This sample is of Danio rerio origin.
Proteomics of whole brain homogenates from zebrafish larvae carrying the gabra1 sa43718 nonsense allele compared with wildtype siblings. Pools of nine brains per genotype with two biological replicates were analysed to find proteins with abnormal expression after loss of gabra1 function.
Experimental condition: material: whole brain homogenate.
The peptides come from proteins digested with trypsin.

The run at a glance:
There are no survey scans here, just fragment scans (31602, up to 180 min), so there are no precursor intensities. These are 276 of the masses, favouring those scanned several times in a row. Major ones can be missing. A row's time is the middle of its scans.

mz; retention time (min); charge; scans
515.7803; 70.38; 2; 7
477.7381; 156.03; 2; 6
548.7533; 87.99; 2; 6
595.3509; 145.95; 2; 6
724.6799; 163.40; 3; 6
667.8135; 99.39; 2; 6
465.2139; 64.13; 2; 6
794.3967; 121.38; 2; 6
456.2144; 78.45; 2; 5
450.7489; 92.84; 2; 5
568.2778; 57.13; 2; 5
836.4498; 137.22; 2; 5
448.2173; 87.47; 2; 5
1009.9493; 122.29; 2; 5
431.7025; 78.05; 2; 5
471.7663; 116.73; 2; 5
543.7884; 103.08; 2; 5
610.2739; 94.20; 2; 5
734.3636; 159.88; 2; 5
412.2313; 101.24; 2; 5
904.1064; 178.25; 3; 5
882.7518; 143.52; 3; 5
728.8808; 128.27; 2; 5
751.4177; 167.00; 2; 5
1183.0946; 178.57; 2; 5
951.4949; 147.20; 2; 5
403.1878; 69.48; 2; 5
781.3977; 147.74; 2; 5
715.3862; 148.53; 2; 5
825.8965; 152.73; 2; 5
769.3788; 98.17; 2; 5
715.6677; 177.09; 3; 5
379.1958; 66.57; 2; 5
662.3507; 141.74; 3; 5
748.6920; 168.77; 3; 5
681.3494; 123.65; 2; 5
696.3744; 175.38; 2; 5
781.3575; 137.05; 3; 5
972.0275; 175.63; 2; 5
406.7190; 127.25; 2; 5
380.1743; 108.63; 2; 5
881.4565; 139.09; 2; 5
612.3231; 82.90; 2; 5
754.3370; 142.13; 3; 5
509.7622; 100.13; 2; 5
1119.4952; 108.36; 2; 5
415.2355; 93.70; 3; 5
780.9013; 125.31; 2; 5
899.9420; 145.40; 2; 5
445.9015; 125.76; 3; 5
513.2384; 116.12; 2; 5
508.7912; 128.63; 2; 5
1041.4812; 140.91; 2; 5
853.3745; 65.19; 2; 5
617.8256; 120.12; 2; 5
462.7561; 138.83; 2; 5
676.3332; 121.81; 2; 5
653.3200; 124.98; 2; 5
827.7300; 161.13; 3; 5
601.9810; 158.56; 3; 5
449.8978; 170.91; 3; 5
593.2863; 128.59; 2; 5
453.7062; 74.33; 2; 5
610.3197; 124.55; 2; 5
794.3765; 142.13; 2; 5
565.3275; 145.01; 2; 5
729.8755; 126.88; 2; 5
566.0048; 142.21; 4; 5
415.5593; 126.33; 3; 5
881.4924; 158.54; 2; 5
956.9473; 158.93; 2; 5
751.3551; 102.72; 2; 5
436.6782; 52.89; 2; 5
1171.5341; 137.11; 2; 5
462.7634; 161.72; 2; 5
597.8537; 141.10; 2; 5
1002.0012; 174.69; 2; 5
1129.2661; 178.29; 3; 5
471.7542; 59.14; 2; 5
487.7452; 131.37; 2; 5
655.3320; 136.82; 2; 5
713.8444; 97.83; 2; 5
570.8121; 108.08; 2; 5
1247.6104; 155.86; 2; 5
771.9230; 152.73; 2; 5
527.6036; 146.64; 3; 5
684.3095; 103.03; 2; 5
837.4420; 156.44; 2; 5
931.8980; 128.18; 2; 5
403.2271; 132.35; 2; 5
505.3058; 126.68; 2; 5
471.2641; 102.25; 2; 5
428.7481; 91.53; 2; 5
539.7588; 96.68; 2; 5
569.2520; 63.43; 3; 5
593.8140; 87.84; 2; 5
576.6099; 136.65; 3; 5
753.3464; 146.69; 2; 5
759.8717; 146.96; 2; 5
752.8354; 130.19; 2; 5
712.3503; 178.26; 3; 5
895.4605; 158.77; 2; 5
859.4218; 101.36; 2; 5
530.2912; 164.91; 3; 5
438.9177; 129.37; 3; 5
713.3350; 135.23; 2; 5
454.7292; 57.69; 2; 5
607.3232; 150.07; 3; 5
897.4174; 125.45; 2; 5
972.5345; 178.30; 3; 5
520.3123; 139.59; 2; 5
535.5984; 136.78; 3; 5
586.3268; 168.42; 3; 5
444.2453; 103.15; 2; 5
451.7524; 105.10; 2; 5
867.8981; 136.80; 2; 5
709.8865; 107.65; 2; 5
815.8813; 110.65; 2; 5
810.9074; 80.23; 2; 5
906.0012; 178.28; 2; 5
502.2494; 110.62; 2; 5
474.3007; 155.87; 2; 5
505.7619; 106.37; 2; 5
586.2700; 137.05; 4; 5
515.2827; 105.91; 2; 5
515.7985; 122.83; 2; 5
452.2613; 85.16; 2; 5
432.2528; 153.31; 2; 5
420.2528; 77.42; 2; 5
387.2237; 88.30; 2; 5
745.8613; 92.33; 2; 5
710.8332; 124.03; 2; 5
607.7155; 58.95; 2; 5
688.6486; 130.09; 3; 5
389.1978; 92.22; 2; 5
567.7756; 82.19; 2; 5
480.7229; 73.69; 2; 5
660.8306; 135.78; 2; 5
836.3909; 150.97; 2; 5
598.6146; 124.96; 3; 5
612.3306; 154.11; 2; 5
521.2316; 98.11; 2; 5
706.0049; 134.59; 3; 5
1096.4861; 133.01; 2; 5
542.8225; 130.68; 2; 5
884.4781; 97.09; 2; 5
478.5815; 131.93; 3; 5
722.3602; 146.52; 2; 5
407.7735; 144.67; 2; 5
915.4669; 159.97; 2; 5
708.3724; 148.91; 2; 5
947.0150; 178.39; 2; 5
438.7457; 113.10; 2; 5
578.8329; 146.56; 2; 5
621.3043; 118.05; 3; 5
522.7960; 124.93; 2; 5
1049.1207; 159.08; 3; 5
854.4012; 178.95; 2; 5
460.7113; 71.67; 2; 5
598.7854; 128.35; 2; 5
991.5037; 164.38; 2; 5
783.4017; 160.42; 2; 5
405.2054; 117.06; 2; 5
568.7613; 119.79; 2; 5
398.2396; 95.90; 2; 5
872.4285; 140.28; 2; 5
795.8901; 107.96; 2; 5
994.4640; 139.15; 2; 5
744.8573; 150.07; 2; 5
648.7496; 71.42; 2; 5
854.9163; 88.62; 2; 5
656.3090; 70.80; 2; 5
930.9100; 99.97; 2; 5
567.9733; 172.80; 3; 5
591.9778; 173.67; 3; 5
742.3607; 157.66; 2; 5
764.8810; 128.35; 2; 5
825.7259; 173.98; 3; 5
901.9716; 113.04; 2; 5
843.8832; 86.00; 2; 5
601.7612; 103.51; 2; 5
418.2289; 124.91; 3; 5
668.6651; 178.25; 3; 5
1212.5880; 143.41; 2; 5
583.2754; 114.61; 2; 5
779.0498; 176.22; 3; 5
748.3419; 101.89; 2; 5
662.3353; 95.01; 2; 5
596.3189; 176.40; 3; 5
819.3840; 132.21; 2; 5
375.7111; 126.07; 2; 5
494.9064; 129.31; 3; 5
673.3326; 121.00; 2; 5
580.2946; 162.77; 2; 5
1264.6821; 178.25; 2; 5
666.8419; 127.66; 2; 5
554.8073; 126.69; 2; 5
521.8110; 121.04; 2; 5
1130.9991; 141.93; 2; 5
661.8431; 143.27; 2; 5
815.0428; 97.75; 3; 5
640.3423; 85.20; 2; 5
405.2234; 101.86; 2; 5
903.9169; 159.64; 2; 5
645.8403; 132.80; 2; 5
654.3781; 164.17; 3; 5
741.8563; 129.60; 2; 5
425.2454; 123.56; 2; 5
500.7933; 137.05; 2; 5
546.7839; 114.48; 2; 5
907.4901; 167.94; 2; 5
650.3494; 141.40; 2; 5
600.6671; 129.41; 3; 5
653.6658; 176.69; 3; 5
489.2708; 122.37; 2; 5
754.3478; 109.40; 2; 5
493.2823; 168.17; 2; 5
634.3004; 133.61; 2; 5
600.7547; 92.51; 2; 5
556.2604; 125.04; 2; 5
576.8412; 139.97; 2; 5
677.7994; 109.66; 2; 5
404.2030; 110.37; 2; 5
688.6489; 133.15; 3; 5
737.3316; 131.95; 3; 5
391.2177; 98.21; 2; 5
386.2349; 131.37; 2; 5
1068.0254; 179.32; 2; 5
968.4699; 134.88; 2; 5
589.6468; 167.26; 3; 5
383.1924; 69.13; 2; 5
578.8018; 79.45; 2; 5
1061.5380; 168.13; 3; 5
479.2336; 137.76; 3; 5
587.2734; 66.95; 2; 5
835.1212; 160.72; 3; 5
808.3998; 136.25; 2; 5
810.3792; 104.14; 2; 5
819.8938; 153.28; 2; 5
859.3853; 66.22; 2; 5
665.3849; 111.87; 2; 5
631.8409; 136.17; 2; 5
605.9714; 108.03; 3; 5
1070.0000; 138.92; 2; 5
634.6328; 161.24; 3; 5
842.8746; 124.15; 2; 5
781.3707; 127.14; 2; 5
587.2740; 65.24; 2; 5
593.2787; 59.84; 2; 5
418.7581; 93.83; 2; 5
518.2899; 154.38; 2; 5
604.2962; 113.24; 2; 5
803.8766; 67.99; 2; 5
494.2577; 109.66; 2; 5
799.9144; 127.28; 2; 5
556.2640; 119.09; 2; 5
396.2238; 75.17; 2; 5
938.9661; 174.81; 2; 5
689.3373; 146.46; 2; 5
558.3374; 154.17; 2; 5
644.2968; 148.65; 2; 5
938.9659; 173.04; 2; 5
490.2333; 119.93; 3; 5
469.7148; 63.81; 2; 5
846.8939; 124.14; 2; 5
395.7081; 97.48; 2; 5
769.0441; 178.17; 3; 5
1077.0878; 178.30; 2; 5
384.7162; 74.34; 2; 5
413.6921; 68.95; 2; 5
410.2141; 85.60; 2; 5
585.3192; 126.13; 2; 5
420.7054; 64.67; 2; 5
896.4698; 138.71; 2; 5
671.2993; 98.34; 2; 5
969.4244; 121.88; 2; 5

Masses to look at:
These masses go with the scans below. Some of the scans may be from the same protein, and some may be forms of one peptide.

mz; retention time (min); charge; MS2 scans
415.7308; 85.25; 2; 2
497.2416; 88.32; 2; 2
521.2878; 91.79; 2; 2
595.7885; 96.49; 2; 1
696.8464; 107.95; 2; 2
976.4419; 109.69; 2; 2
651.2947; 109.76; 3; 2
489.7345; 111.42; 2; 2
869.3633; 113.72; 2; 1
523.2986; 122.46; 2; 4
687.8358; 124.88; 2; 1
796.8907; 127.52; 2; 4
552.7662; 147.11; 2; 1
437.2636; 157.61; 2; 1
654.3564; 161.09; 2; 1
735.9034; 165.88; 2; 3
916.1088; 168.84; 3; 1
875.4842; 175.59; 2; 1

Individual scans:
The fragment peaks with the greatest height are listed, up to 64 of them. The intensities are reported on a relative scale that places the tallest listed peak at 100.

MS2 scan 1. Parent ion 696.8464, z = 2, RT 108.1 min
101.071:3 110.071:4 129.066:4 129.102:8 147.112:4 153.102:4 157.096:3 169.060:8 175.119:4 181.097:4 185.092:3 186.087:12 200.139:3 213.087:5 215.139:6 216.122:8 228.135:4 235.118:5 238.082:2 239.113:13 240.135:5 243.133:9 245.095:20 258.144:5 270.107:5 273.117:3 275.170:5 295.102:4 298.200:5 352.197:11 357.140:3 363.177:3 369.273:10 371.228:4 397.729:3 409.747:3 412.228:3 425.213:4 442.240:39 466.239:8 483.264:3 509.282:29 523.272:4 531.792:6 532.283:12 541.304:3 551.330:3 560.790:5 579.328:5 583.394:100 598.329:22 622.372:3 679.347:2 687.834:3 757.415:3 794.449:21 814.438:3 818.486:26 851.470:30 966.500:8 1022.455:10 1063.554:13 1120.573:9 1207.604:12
Call: GQSGPDGPVGVP(+15.99)GPR
Estimated probability: 0.70
Next best: none
From: Collagen, type IX, alpha 1a precursor (col9a1a, B3DJC9), if the peptide is right
Assigned peaks: y4 at 442.24, y9 at 851.47, y6 at 598.33, y8 at 794.45, y11 at 1063.55, y11^2 at 532.28, b2 at 186.09, y13 at 1207.60, y12 at 1120.57, y10 at 966.50, b2-17 at 169.06, internal GPD at 270.11, y12^2 at 560.79, y1 at 175.12, y4-17 at 425.21, y11-18^2 at 523.27, p-18^2 at 687.83, Imm-Q at 101.07, internal SGPD at 357.14, y5 at 541.30, b3 at 273.12, y8^2 at 397.73

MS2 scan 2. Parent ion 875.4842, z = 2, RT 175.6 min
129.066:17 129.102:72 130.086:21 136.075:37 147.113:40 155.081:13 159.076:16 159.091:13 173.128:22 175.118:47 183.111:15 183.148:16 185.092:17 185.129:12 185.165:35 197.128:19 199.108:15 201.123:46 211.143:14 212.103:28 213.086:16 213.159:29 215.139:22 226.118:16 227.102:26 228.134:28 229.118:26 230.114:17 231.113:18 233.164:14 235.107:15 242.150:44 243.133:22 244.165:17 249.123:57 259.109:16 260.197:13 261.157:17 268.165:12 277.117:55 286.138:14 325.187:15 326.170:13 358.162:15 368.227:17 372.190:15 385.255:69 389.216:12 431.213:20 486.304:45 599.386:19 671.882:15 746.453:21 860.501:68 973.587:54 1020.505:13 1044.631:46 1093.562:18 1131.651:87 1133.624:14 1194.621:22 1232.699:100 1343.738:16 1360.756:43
Call: EFLQTSAINFLTPLR
Estimated probability: 0.99
Next best: none
From: Endophilin-B2b isoform X1 (sh3glb2b, A0A8M9Q303)
Assigned peaks: y11 at 1232.70, y10 at 1131.65, y3 at 385.26, y7 at 860.50, a2 at 249.12, b2 at 277.12, y8 at 973.59, y1 at 175.12, y4 at 486.30, internal LQ at 242.15, y12 at 1360.76, internal IN at 228.13, internal QT-18 at 212.10, internal LT at 215.14, y6 at 746.45, internal LT-18 at 197.13, y5 at 599.39, internal FL at 261.16, internal QT at 230.11, y3-17 at 368.23, internal PL-28 at 183.15, y12-17 at 1343.74, b2-18 at 259.11, internal SA at 159.08, internal TP at 199.11, y12-18^2 at 671.88, b3-18 at 372.19, internal FL-28 at 233.16, internal PL at 211.14, internal AI at 185.13, internal FLQ at 389.22

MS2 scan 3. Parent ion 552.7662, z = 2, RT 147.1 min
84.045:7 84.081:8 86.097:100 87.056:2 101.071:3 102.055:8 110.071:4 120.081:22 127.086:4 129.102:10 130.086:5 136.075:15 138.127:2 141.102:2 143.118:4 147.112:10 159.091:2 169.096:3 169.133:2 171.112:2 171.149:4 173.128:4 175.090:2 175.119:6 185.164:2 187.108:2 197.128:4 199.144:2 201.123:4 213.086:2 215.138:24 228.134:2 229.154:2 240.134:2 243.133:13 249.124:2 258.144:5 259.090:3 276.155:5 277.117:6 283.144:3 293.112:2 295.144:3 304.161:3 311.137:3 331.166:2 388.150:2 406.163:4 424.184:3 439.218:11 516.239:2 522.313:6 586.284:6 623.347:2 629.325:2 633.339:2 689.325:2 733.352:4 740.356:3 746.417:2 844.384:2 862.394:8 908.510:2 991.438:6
Call: IEEFFYEK
Estimated probability: 0.99
Next best: none
From: Endophilin-B2b isoform X1 (sh3glb2b, A0A8M9Q303)
Assigned peaks: Imm-L/I at 86.10, a2 at 215.14, Imm-F at 120.08, Imm-Y at 136.08, b2 at 243.13, y3 at 439.22, y1 at 147.11, y1-18 at 129.10, y6 at 862.39, Imm-E at 102.06, Imm-K-17 at 84.08, Imm-E-18 at 84.05, y7 at 991.44, y4 at 586.28, internal EF at 277.12, y1-17 at 130.09, y2-18 at 258.14, y2 at 276.16, y5 at 733.35, internal EEF at 406.16, internal EFF at 424.18, internal EE at 259.09, internal FY at 311.14, internal FF at 295.14, internal FY-28 at 283.14, internal YE at 293.11, internal EEF-18 at 388.15, internal EF-28 at 249.12, y6-18 at 844.38

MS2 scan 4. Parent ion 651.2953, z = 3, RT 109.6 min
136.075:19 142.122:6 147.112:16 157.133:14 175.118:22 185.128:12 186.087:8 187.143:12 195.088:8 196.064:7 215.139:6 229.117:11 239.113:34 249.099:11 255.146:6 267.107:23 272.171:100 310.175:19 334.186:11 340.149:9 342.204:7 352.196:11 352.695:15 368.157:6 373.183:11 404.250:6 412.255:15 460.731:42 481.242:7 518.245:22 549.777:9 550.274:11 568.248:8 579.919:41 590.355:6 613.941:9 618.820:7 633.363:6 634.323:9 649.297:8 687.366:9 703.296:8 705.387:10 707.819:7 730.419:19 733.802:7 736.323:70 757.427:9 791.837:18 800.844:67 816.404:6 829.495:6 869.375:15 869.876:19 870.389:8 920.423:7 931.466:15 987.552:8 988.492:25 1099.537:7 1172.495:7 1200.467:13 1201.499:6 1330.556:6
Call: ITHEGYTDDSEFREPR
Estimated probability: 0.99
Next best: none
From: Low density lipoprotein receptor-related protein associated protein 1 (lrpap1, Q7ZW96)
Assigned peaks: y2 at 272.17, y12^2 at 736.32, y13^2 at 800.84, y7^2 at 460.73, y14^3 at 579.92, internal TH at 239.11, internal HE at 267.11, y8^2 at 518.25, y1 at 175.12, y14^2 iso1 at 869.88, Imm-Y at 136.08, y13-18^2 at 791.84, y5^2 at 352.70, y14^2 at 869.38, a2 at 187.14, b3 at 352.20, internal HE-18 at 249.10, b3-18 at 334.19, y11^2 at 707.82, b4 at 481.24, y2-17 at 255.15, y6-17 at 816.40, b2 at 215.14, internal THE at 368.16

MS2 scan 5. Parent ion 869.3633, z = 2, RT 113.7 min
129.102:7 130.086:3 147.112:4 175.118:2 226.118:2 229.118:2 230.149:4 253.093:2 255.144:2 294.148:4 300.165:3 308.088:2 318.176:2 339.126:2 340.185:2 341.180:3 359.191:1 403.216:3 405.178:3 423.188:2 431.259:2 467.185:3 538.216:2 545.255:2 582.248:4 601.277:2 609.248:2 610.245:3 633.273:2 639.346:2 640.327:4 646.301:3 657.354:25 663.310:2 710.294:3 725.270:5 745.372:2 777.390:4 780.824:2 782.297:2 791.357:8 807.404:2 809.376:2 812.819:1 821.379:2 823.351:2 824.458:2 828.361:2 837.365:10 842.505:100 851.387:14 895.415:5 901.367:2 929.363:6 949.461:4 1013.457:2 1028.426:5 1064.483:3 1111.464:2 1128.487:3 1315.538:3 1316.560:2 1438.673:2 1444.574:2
Call: IDEDHDGFVTADEM(+15.99)K
Estimated probability: 0.90
Next best: none
From: Calumenin-B (calub, Q7SXV9)
Assigned peaks: p-64^2 at 837.37, y7-18 at 791.36, y1-18 at 129.10, b8 at 929.36, b9 at 1028.43, b6 at 725.27, y1 at 147.11, y9-64 at 949.46, y2 at 294.15, a5 at 582.25, y2-64 at 230.15, y6 at 710.29, y6-64 at 646.30, y10-64 at 1064.48, b5 at 610.25, y3-18 at 405.18, y10 at 1128.49, y1-17 at 130.09, b12 at 1315.54, a8 at 901.37, y11-64^2 at 601.28, b13 at 1444.57, b7 at 782.30, y7 at 809.38, y14-64^2 at 780.82, y9 at 1013.46, b10-18 at 1111.46, b2 at 229.12, y5-64 at 545.26, y3 at 423.19, y4 at 538.22, y5 at 609.25, y7-64 at 745.37, y11^2 at 633.27, y14^2 at 812.82, y3-64 at 359.19

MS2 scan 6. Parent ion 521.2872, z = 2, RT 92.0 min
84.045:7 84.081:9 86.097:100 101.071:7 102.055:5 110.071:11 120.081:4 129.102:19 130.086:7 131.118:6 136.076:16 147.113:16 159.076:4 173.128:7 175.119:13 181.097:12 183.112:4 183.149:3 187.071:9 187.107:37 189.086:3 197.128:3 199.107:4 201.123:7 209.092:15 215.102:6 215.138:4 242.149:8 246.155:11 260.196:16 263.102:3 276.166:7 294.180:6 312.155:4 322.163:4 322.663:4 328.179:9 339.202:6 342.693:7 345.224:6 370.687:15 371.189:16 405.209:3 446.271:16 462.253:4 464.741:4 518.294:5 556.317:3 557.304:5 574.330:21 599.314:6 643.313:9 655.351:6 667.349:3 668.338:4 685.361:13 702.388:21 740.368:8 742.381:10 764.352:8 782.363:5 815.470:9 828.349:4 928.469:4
Call: LSELHSDLK
Estimated probability: 0.90
Next best: none
From: Low density lipoprotein receptor-related protein associated protein 1 (lrpap1, Q7ZW96)
Assigned peaks: Imm-L/I at 86.10, y1-18 at 129.10, y1 at 147.11, y2 at 260.20, Imm-H at 110.07, Imm-K-17 at 84.08, b7-18 at 764.35, a2 at 173.13, y1-17 at 130.09, b2 at 201.12, Imm-E-18 at 84.05, y5 at 599.31, Imm-E at 102.06, b7 at 782.36, y8 at 928.47, y8^2 at 464.74, b2-18 at 183.11, y4 at 462.25, b3-18 at 312.16, b6 at 667.35
Apparently also in the isolation window: EPIQQTVAR (2+, m/z 521.29): y1 at 175.12, y2 at 246.16, y3 at 345.22, y4 at 446.27, y5 at 574.33, y6 at 702.39, y7 at 815.47

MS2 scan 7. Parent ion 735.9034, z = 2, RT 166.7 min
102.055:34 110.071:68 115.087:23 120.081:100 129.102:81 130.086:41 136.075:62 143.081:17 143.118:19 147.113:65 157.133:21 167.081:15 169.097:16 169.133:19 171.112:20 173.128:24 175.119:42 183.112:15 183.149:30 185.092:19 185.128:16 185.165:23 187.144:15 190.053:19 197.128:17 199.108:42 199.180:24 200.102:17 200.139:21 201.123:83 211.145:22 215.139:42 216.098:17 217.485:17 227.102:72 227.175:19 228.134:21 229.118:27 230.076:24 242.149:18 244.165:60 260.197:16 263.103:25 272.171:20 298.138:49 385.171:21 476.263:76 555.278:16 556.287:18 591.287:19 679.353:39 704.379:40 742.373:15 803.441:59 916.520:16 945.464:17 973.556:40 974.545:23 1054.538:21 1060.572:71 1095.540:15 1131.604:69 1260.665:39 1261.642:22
Call: IPEASGIVIDGFPR
Estimated probability: 0.99
Next best: none
From: Adenylate kinase isoenzyme 5 (ak5, A5PMF1)
Assigned peaks: Imm-F at 120.08, y4 at 476.26, y10 at 1060.57, y11 at 1131.60, y7 at 803.44, internal PEA at 298.14, y1 at 175.12, y6 at 704.38, y9 at 973.56, y12 at 1260.67, y13^2 at 679.35, Imm-E at 102.06, a2 at 183.15, b2 at 211.15, internal PEAS at 385.17, y2 at 272.17, y5 at 591.29, internal ASG at 216.10, y8 at 916.52, b6 at 555.28

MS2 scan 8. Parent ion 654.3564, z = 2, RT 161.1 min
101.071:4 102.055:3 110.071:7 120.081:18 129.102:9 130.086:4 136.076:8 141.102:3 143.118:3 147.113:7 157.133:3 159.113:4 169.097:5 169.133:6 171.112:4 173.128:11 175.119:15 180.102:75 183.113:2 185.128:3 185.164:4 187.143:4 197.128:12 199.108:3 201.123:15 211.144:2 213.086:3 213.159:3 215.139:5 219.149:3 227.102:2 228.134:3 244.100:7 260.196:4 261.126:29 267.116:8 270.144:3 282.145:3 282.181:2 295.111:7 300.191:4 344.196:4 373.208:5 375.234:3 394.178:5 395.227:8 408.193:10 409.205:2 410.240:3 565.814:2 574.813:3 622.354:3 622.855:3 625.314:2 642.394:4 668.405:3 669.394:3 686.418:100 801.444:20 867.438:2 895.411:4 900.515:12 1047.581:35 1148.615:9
Call: IM(+15.99)FVDPTLTVR
Estimated probability: 0.99
Next best: none
From: Ag1 (agr1, F1Q8B0)
Assigned peaks: y6 at 686.42, y9 at 1047.58, b2 at 261.13, y7 at 801.44, Imm-F at 120.08, internal TV at 201.12, y1 at 175.12, b2-64 at 197.13, y8 at 900.52, internal TV-28 at 173.13, b3 at 408.19, internal M(+15.99)F-28 at 267.12, internal M(+15.99)F at 295.11, internal M(+15.99)FV at 394.18, internal TL at 215.14, internal PT-28 at 171.11, b3-64 at 344.20, internal TL-28 at 187.14, y6-17 at 669.39, internal DP at 213.09, y3 at 375.23, internal PT at 199.11, p-64^2 iso1 at 622.86, y6-18 at 668.41, p-64^2 at 622.35, internal TV-18 at 183.11

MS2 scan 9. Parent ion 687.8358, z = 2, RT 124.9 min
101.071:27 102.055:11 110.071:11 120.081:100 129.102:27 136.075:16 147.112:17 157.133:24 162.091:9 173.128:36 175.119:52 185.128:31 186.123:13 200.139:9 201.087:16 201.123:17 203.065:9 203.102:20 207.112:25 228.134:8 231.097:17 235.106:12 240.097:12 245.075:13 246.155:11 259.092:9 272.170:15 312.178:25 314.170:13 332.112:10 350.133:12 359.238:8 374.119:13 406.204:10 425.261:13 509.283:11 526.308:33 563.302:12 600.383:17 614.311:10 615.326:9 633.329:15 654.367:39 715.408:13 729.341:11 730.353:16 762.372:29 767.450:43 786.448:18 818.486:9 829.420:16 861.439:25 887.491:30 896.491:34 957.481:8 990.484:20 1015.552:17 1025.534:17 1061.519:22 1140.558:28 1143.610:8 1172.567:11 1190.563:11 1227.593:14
Call: FSDEELQTLHR
Estimated probability: 0.99
Next best: none
From: Low density lipoprotein receptor-related protein associated protein 1 (lrpap1, Q7ZW96)
Assigned peaks: Imm-F at 120.08, y1 at 175.12, y6 at 767.45, y5 at 654.37, y7 at 896.49, y4 at 526.31, y9 at 1140.56, Imm-Q at 101.07, a2 at 207.11, y2 at 312.18, y8 at 1025.53, y10 at 1227.59, internal DEE at 374.12, y3 at 425.26, b2 at 235.11, b3 at 350.13, Imm-H at 110.07, Imm-E at 102.06, y4-17 at 509.28

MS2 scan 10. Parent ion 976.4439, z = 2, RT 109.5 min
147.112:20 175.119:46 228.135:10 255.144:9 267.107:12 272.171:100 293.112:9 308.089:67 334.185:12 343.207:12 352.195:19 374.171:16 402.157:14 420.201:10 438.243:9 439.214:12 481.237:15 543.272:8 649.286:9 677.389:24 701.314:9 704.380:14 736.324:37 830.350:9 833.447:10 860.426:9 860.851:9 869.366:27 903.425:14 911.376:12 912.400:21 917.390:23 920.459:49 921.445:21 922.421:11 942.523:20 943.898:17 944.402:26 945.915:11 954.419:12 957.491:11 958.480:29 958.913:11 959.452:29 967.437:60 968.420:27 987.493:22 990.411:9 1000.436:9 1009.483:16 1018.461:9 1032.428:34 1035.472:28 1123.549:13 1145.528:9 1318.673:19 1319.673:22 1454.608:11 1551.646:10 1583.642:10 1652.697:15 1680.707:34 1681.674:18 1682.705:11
The same neutral mass as scan 4, at another charge and at about the same time. The peaks in common include scan 4's b3, b4, y1, y2, y12^2 and y14^2.
Call: ITHEGYTDDSEFREPR
Estimated probability: 0.99
Next best: none
From: Low density lipoprotein receptor-related protein associated protein 1 (lrpap1, Q7ZW96)
Assigned peaks: y2 at 272.17, p-18^2 at 967.44, y7 at 920.46, y1 at 175.12, y12^2 at 736.32, b14 at 1680.71, b9 at 1032.43, y8 at 1035.47, y14^2 at 869.37, b8 at 917.39, b3 at 352.20, b4 at 481.24, y7-17 at 903.43, y5 at 704.38, y15-17^2 at 911.38, internal HE at 267.11, b3-18 at 334.19, y12-17 at 1454.61, b13 at 1551.65, y13-17 at 1583.64, y8-17 at 1018.46, y2-17 at 255.14, y14-17^2 at 860.85, b6 at 701.31

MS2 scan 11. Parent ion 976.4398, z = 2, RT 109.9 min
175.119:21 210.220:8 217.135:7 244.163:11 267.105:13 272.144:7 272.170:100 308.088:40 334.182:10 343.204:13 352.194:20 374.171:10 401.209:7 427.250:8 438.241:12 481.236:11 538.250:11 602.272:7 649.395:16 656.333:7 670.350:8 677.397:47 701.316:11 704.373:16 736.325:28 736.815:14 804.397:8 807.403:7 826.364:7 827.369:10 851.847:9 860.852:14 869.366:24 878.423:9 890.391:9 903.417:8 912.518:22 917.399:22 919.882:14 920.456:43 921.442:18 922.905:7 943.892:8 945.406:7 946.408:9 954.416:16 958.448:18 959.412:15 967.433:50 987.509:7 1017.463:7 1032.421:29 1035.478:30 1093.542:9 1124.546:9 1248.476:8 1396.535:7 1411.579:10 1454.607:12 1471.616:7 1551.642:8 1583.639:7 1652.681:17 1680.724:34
Same neutral mass as scan 4, at another charge and at about the same time. Recurring here: that scan's b3, b4, y1, y2, y12^2 and y14^2.
Call: ITHEGYTDDSEFREPR
Estimated probability: 0.99
Next best: none
From: Low density lipoprotein receptor-related protein associated protein 1 (lrpap1, Q7ZW96)
Assigned peaks: y2 at 272.17, p-18^2 at 967.43, y7 at 920.46, b14 at 1680.72, y8 at 1035.48, b9 at 1032.42, y12^2 at 736.33, y14^2 at 869.37, b8 at 917.40, y1 at 175.12, b3 at 352.19, y5 at 704.37, y15^2 at 919.88, y14-17^2 at 860.85, internal HE at 267.11, y12-17 at 1454.61, b6 at 701.32, b4 at 481.24, b5 at 538.25, b3-18 at 334.18, b11 at 1248.48, y7-17 at 903.42, b13 at 1551.64, y3 at 401.21, y13-17 at 1583.64, y8-18 at 1017.46, y12 at 1471.62

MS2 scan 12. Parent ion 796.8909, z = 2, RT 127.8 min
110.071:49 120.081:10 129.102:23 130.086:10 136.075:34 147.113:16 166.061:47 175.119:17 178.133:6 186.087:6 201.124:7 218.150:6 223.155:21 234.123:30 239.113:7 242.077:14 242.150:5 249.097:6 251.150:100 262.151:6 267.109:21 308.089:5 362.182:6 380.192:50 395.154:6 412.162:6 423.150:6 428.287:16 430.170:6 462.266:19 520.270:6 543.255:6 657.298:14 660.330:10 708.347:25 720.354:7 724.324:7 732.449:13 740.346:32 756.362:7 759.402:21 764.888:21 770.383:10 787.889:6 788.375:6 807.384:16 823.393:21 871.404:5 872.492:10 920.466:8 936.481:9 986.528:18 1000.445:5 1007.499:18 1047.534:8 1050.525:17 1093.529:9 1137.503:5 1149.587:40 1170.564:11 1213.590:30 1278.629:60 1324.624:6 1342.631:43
Call: IHEYNIVM(+15.99)DTVSR
Estimated probability: 0.99
Next best: none
From: Low density lipoprotein receptor-related protein associated protein 1 (lrpap1, Q7ZW96)
Assigned peaks: b2 at 251.15, y11-64 at 1278.63, b3 at 380.19, Imm-H at 110.07, y11 at 1342.63, y10-64 at 1149.59, Imm-Y at 136.08, y12^2 at 740.35, y10 at 1213.59, y12-64^2 at 708.35, a2 at 223.16, y7-64 at 759.40, p-64^2 at 764.89, internal HE at 267.11, y7 at 823.39, y4 at 462.27, y9-64 at 986.53, y1 at 175.12, y9 at 1050.53, b5 at 657.30, b6 at 770.38, y6-64 at 660.33, y8 at 936.48, internal TV at 201.12, y6 at 724.32, internal HE-28 at 239.11, y2 at 262.15, b4 at 543.26, y11-18 at 1324.62, p-17^2 at 788.38, internal HE-18 at 249.10, internal HEY-18 at 412.16, b3-18 at 362.18, internal HEY at 430.17, p-18^2 at 787.89

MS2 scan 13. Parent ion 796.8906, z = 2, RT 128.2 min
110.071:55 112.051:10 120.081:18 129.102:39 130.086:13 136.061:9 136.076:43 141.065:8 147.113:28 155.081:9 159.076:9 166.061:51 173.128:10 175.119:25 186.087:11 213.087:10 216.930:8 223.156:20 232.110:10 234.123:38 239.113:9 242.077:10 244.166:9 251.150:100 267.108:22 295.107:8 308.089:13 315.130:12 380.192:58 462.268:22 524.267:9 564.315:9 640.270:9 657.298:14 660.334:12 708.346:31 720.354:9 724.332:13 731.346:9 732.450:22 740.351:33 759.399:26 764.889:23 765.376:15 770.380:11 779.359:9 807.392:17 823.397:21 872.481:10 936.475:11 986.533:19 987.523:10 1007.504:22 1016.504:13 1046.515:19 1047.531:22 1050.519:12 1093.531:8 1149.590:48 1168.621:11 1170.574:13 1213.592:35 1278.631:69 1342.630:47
The same precursor as scan 12 and at about the same time. The peaks in common include scan 12's y4, y6, y7, y8, y9, y10, y11 and y12^2.
Call: IHEYNIVM(+15.99)DTVSR
Estimated probability: 0.99
Next best: none
From: Low density lipoprotein receptor-related protein associated protein 1 (lrpap1, Q7ZW96)
Assigned peaks: b2 at 251.15, y11-64 at 1278.63, b3 at 380.19, Imm-H at 110.07, y10-64 at 1149.59, y11 at 1342.63, Imm-Y at 136.08, y10 at 1213.59, y12^2 at 740.35, y12-64^2 at 708.35, y7-64 at 759.40, y1 at 175.12, p-64^2 at 764.89, y4 at 462.27, internal HE at 267.11, y7 at 823.40, a2 at 223.16, b5 at 657.30, y6 at 724.33, b8 at 1016.50, y6-64 at 660.33, y9 at 1050.52, b6 at 770.38, y8 at 936.48, y8-64 at 872.48, y12-18^2 at 731.35, internal HE-28 at 239.11, b5-17 at 640.27

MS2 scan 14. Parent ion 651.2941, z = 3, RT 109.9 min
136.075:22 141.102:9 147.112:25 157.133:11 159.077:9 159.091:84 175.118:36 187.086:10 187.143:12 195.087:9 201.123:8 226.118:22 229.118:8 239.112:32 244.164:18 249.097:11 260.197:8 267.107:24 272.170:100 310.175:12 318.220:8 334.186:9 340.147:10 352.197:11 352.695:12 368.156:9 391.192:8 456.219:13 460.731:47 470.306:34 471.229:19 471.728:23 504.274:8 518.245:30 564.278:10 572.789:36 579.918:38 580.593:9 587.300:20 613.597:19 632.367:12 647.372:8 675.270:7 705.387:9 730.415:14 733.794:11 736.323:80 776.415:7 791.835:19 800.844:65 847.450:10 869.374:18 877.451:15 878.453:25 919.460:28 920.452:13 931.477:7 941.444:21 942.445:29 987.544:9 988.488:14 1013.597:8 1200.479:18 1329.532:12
The same precursor as scan 4 and at about the same time. Shared peaks include scan 4's y2, y5^2, y7^2, y8^2, y12^2, y13^2, y14^2 and y14^3.
Call: ITHEGYTDDSEFREPR
Estimated probability: 0.90
Next best: none
From: Low density lipoprotein receptor-related protein associated protein 1 (lrpap1, Q7ZW96)
Assigned peaks: y2 at 272.17, y12^2 at 736.32, y13^2 at 800.84, y7^2 at 460.73, y14^3 at 579.92, y1 at 175.12, y8^2 at 518.25, Imm-Y at 136.08, y15^3 at 613.60, y13-18^2 at 791.84, y14^2 at 869.37, y7 at 920.45, y5^2 at 352.70, a2 at 187.14, b3 at 352.20, b3-18 at 334.19, internal THE at 368.16

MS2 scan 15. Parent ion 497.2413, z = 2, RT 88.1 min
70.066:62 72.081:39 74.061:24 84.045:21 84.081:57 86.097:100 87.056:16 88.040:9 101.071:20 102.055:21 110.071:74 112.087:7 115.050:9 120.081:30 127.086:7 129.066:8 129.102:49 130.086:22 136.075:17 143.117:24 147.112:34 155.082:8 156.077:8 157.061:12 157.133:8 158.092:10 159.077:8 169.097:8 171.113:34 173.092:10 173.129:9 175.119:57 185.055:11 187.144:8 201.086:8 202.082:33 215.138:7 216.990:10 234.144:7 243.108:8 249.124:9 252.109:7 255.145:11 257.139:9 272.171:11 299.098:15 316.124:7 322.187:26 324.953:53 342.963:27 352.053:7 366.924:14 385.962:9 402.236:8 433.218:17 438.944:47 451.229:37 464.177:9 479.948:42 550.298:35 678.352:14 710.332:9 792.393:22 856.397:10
Call: SNNQVEFR
Estimated probability: 0.99
Next best: none
From: Low density lipoprotein receptor-related protein associated protein 1 (lrpap1, Q7ZW96)
Assigned peaks: y1 at 175.12, Imm-V at 72.08, y3 at 451.23, y4 at 550.30, b2 at 202.08, Imm-F at 120.08, y2 at 322.19, y6 at 792.39, Imm-E-18 at 84.05, Imm-E at 102.06, Imm-Q at 101.07, y3-18 at 433.22, Imm-N at 87.06, b3-17 at 299.10, y5 at 678.35, b2-17 at 185.06, y1-17 at 158.09, Imm-R-17 at 112.09, b3 at 316.12

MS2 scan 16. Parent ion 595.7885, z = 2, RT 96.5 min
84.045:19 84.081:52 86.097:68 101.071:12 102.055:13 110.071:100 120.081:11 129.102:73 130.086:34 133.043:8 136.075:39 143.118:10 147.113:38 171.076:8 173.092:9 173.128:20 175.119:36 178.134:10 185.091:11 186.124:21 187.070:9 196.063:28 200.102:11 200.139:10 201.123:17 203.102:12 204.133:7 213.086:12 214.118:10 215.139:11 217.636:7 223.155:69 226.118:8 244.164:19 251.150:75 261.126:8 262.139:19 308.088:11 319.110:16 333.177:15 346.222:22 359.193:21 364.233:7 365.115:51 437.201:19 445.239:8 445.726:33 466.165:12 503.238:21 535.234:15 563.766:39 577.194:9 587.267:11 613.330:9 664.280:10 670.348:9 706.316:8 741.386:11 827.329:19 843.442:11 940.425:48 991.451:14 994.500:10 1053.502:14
Call: HLLYESDADK
Estimated probability: 0.99
Next best: none
From: Calumenin-B (calub, Q7SXV9)
Assigned peaks: Imm-H at 110.07, b2 at 251.15, y1-18 at 129.10, a2 at 223.16, Imm-L/I at 86.10, Imm-K-17 at 84.08, y8 at 940.43, Imm-Y at 136.08, y1 at 147.11, y1-17 at 130.09, b3-18 at 346.22, y7 at 827.33, Imm-E-18 at 84.05, y2 at 262.14, y5 at 535.23, y3 at 333.18, y9 at 1053.50, Imm-E at 102.06, p-17^2 at 587.27, y6 at 664.28, internal DA at 187.07, b3 at 364.23

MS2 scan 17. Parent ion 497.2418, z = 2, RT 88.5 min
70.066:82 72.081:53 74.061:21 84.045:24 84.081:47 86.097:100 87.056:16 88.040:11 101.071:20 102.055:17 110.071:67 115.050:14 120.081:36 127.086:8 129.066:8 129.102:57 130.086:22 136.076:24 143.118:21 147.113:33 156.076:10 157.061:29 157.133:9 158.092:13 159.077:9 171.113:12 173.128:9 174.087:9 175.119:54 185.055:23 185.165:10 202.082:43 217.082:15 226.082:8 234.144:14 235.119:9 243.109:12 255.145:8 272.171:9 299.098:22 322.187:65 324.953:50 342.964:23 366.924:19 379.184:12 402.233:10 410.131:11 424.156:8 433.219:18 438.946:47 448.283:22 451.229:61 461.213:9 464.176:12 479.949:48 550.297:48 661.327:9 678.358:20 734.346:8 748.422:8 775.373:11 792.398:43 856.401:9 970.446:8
Same precursor as scan 15 and at about the same time. The peaks in common include that scan's b2, y1, y2, y3, y4, y5 and y6.
Call: SNNQVEFR
Estimated probability: 0.99
Next best: none
From: Low density lipoprotein receptor-related protein associated protein 1 (lrpap1, Q7ZW96)
Assigned peaks: y2 at 322.19, y3 at 451.23, y1 at 175.12, Imm-V at 72.08, y4 at 550.30, b2 at 202.08, y6 at 792.40, Imm-F at 120.08, Imm-E-18 at 84.05, b2-17 at 185.06, b3-17 at 299.10, y5 at 678.36, Imm-Q at 101.07, y3-18 at 433.22, Imm-E at 102.06, Imm-N at 87.06, y1-17 at 158.09, y6-17 at 775.37, y5-17 at 661.33, a2 at 174.09

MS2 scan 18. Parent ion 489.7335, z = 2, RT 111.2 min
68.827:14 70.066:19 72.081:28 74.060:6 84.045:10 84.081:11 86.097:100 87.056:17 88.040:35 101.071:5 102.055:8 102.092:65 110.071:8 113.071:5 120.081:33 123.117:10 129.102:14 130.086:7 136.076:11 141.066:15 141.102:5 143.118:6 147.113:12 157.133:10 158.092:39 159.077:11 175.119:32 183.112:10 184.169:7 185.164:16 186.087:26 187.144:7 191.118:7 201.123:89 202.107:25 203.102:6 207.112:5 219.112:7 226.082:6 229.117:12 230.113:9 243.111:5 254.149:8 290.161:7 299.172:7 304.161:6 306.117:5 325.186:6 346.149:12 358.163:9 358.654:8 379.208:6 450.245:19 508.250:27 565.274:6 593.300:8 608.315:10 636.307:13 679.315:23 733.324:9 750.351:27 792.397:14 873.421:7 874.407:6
Call: DLNQGFER
Estimated probability: 0.99
Next best: none
From: Low density lipoprotein receptor-related protein associated protein 1 (lrpap1, Q7ZW96)
Assigned peaks: Imm-L/I at 86.10, a2 at 201.12, y1-17 at 158.09, a1 at 88.04, Imm-F at 120.08, y1 at 175.12, y4 at 508.25, y6 at 750.35, Imm-N at 87.06, y5 at 636.31, b2 at 229.12, Imm-E-18 at 84.05, y6-17 at 733.32, Imm-E at 102.06, y2 at 304.16, Imm-Q at 101.07
Apparently also in the isolation window: NAINDAGFR (2+, m/z 489.24): b2 at 186.09, b3 at 299.17, y3 at 379.21, y4 at 450.25, y5 at 565.27, y6 at 679.32, y7 at 792.40

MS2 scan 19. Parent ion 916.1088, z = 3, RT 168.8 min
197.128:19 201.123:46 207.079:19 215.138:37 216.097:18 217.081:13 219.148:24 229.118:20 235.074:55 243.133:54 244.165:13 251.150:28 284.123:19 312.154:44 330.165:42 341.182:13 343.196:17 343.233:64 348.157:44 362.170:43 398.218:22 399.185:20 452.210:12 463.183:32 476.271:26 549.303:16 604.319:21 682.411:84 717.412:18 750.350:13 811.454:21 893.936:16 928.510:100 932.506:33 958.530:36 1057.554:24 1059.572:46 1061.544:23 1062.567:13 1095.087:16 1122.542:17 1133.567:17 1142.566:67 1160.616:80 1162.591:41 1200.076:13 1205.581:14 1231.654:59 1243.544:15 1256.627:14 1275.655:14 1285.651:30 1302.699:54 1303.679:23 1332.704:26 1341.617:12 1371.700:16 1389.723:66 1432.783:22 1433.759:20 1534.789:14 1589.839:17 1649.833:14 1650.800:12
Call: M(+15.99)SLDPADLTHDTTGLTESQLQSLEK
Estimated probability: 0.99
Next best: none
From: Nenf protein (nenf, Q08CU3)
Assigned peaks: y21^2 at 1142.57, b2 at 235.07, internal DLT-18 at 312.15, b3 at 348.16, internal DLT at 330.17, y10 at 1162.59, y8 at 932.51, b4 at 463.18, y4 at 476.27, y12 at 1332.70, y9 at 1061.54, y5 at 604.32, b4-64 at 399.19, y13 at 1433.76, internal DPA at 284.12, a2 at 207.08, y6 at 717.41, y21-18^2 at 1133.57, y16^2 at 893.94, y14 at 1534.79, y23^2 at 1256.63, y11 at 1275.66, y15 at 1649.83, y22^2 at 1200.08

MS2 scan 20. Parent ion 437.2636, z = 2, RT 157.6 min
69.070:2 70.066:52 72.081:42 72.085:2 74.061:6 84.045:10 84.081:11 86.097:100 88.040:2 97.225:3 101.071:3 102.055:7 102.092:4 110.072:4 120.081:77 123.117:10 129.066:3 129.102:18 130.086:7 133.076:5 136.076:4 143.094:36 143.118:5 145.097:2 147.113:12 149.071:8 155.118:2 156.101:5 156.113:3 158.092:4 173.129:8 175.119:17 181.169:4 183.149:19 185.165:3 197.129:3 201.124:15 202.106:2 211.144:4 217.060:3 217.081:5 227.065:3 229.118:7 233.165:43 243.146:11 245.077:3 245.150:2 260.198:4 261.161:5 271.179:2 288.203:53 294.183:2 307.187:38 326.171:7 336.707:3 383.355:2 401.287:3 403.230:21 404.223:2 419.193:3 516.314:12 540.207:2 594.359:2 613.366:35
Call: FLPIDLR
Estimated probability: 0.25
Next best: FLPLDIR - 0.25; FIPLDIR - 0.25
From: Succinate dehydrogenase assembly factor 3, mitochondrial (sdhaf3, Q5XIY4), if the peptide is right
Assigned peaks for the leading candidate: Imm-L/I at 86.10, Imm-F at 120.08, y2 at 288.20, Imm-P at 70.07, a2 at 233.17, y5^2 at 307.19, y5 at 613.37, y3 at 403.23, internal LP-28 at 183.15, y1 at 175.12, internal ID-28 at 201.12, y4 at 516.31, b2-18 at 243.15, internal PID at 326.17, internal ID at 229.12, b2 at 261.16, internal LP at 211.14, y1-17 at 158.09, y2-17 at 271.18, Imm-D at 88.04

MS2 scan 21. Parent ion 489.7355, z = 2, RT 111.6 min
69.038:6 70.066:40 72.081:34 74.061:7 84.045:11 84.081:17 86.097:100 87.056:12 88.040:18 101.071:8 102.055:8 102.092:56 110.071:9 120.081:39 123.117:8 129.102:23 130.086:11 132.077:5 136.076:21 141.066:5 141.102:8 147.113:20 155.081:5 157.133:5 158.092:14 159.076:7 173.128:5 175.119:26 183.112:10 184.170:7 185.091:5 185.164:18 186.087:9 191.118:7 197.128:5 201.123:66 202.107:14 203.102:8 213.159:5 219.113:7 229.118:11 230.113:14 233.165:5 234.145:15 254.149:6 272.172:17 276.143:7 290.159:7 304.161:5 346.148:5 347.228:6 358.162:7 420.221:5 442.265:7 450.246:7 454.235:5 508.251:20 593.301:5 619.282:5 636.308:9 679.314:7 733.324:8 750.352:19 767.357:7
The same precursor as scan 18 and at about the same time. Recurring here: that scan's b2, y1, y2, y4, y5 and y6.
Call: DLNQGFER
Estimated probability: 0.98
Next best: none
From: Low density lipoprotein receptor-related protein associated protein 1 (lrpap1, Q7ZW96)
Assigned peaks: Imm-L/I at 86.10, a2 at 201.12, Imm-F at 120.08, y1 at 175.12, y4 at 508.25, y6 at 750.35, a1 at 88.04, y1-17 at 158.09, Imm-N at 87.06, b2 at 229.12, Imm-E-18 at 84.05, y5 at 636.31, Imm-Q at 101.07, Imm-E at 102.06, y6-17 at 733.32, y5-17 at 619.28, y2 at 304.16

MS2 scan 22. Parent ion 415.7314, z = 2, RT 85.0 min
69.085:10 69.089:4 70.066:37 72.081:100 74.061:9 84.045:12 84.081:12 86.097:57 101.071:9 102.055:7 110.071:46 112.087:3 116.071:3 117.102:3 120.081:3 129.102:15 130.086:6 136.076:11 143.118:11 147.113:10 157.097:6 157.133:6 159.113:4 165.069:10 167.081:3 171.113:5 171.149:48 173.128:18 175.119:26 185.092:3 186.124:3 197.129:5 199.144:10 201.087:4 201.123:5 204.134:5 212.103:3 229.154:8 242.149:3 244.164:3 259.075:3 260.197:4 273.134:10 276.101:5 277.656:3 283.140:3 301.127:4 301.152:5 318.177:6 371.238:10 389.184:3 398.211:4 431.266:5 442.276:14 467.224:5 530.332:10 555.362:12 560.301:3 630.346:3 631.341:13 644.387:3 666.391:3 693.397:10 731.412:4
Call: M(+15.99)QLAPVR
Estimated probability: 0.90
Next best: none
From: Low density lipoprotein receptor-related protein associated protein 1 (lrpap1, Q7ZW96)
Assigned peaks: Imm-V at 72.08, Imm-L/I at 86.10, Imm-P at 70.07, y1 at 175.12, y4 at 442.28, Imm-Q-17 at 84.05, y5 at 555.36, y3 at 371.24, Imm-Q at 101.07, b2 at 276.10, b2-17 at 259.08, b3 at 389.18, y6-17 at 666.39, Imm-R-17 at 112.09, b2-64 at 212.10

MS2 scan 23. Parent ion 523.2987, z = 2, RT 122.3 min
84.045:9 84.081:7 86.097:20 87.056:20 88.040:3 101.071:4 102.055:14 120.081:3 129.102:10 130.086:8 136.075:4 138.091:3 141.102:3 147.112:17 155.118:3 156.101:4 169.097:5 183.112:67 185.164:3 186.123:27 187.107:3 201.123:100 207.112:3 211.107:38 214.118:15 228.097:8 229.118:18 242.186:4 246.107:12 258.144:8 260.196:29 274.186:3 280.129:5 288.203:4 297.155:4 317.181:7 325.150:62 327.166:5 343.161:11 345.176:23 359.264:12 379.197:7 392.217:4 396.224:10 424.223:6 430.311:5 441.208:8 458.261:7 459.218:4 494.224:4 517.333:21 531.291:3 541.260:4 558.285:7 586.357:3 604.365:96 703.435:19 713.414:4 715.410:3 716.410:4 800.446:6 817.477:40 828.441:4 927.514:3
Call: EVNVSSAVLK
Estimated probability: 0.99
Next best: none
From: NADH dehydrogenase [ubiquinone] 1 alpha subcomplex subunit 8 (ndufa8, Q6PC22)
Assigned peaks: a2 at 201.12, y6 at 604.37, b3-18 at 325.15, y8 at 817.48, b2-18 at 211.11, y2 at 260.20, internal VN-28 at 186.12, internal VSSA at 345.18, y5 at 517.33, Imm-N at 87.06, Imm-L/I at 86.10, y7 at 703.44, b2 at 229.12, y1 at 147.11, internal VN at 214.12, a1 at 102.06, y3 at 359.26, internal SSA at 246.11, b3 at 343.16, y1-18 at 129.10, Imm-E-18 at 84.05, internal SSA-18 at 228.10, y1-17 at 130.09, internal SAV at 258.14, Imm-K-17 at 84.08, b4-18 at 424.22, y8-17 at 800.45, internal VS-18 at 169.10, y2-18 at 242.19, y6-18 at 586.36, internal VS at 187.11

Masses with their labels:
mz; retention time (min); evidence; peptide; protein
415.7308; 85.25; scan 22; M(+15.99)QLAPVR; lrpap1
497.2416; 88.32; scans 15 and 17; SNNQVEFR; lrpap1
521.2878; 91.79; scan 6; LSELHSDLK; lrpap1
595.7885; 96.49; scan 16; HLLYESDADK; calub
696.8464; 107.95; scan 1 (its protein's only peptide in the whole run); GQSGPDGPVGVP(+15.99)GPR (uncertain); col9a1a, if the peptide is right (rests on one peptide)
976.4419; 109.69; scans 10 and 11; ITHEGYTDDSEFREPR; lrpap1
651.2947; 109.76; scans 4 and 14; ITHEGYTDDSEFREPR; lrpap1
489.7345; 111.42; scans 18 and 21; DLNQGFER; lrpap1
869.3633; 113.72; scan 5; IDEDHDGFVTADEM(+15.99)K; calub
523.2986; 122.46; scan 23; EVNVSSAVLK; ndufa8
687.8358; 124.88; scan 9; FSDEELQTLHR; lrpap1
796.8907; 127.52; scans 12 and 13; IHEYNIVM(+15.99)DTVSR; lrpap1
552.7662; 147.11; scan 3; IEEFFYEK; sh3glb2b
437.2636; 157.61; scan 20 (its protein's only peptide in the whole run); FLPIDLR (only a guess); sdhaf3, if the peptide is right (rests on one peptide)
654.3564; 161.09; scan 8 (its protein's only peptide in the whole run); IM(+15.99)FVDPTLTVR; agr1 (rests on one peptide)
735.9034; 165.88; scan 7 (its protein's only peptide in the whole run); IPEASGIVIDGFPR; ak5 (rests on one peptide)
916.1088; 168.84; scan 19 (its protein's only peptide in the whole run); M(+15.99)SLDPADLTHDTTGLTESQLQSLEK; nenf (rests on one peptide)
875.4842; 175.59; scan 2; EFLQTSAINFLTPLR; sh3glb2b

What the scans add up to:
- Scans 2 and 3: 2 peptides of Endophilin-B2b isoform X1 (sh3glb2b, A0A8M9Q303). These scans cover residues 76-83 and 135-149 of its 421 residues.
- Scans 4, 6, 9, 10, 11, 12, 13, 14, 15, 17, 18, 21 and 22: 7 peptides of Low density lipoprotein receptor-related protein associated protein 1 (lrpap1, Q7ZW96). These scans cover residues 18-25, 39-54, 137-147, 156-168, 202-209 and 213-228 of its 331 residues.
- Scans 5 and 16: 2 peptides of Calumenin-B (calub, Q7SXV9). These scans cover residues 80-94 and 272-281 of its 315 residues.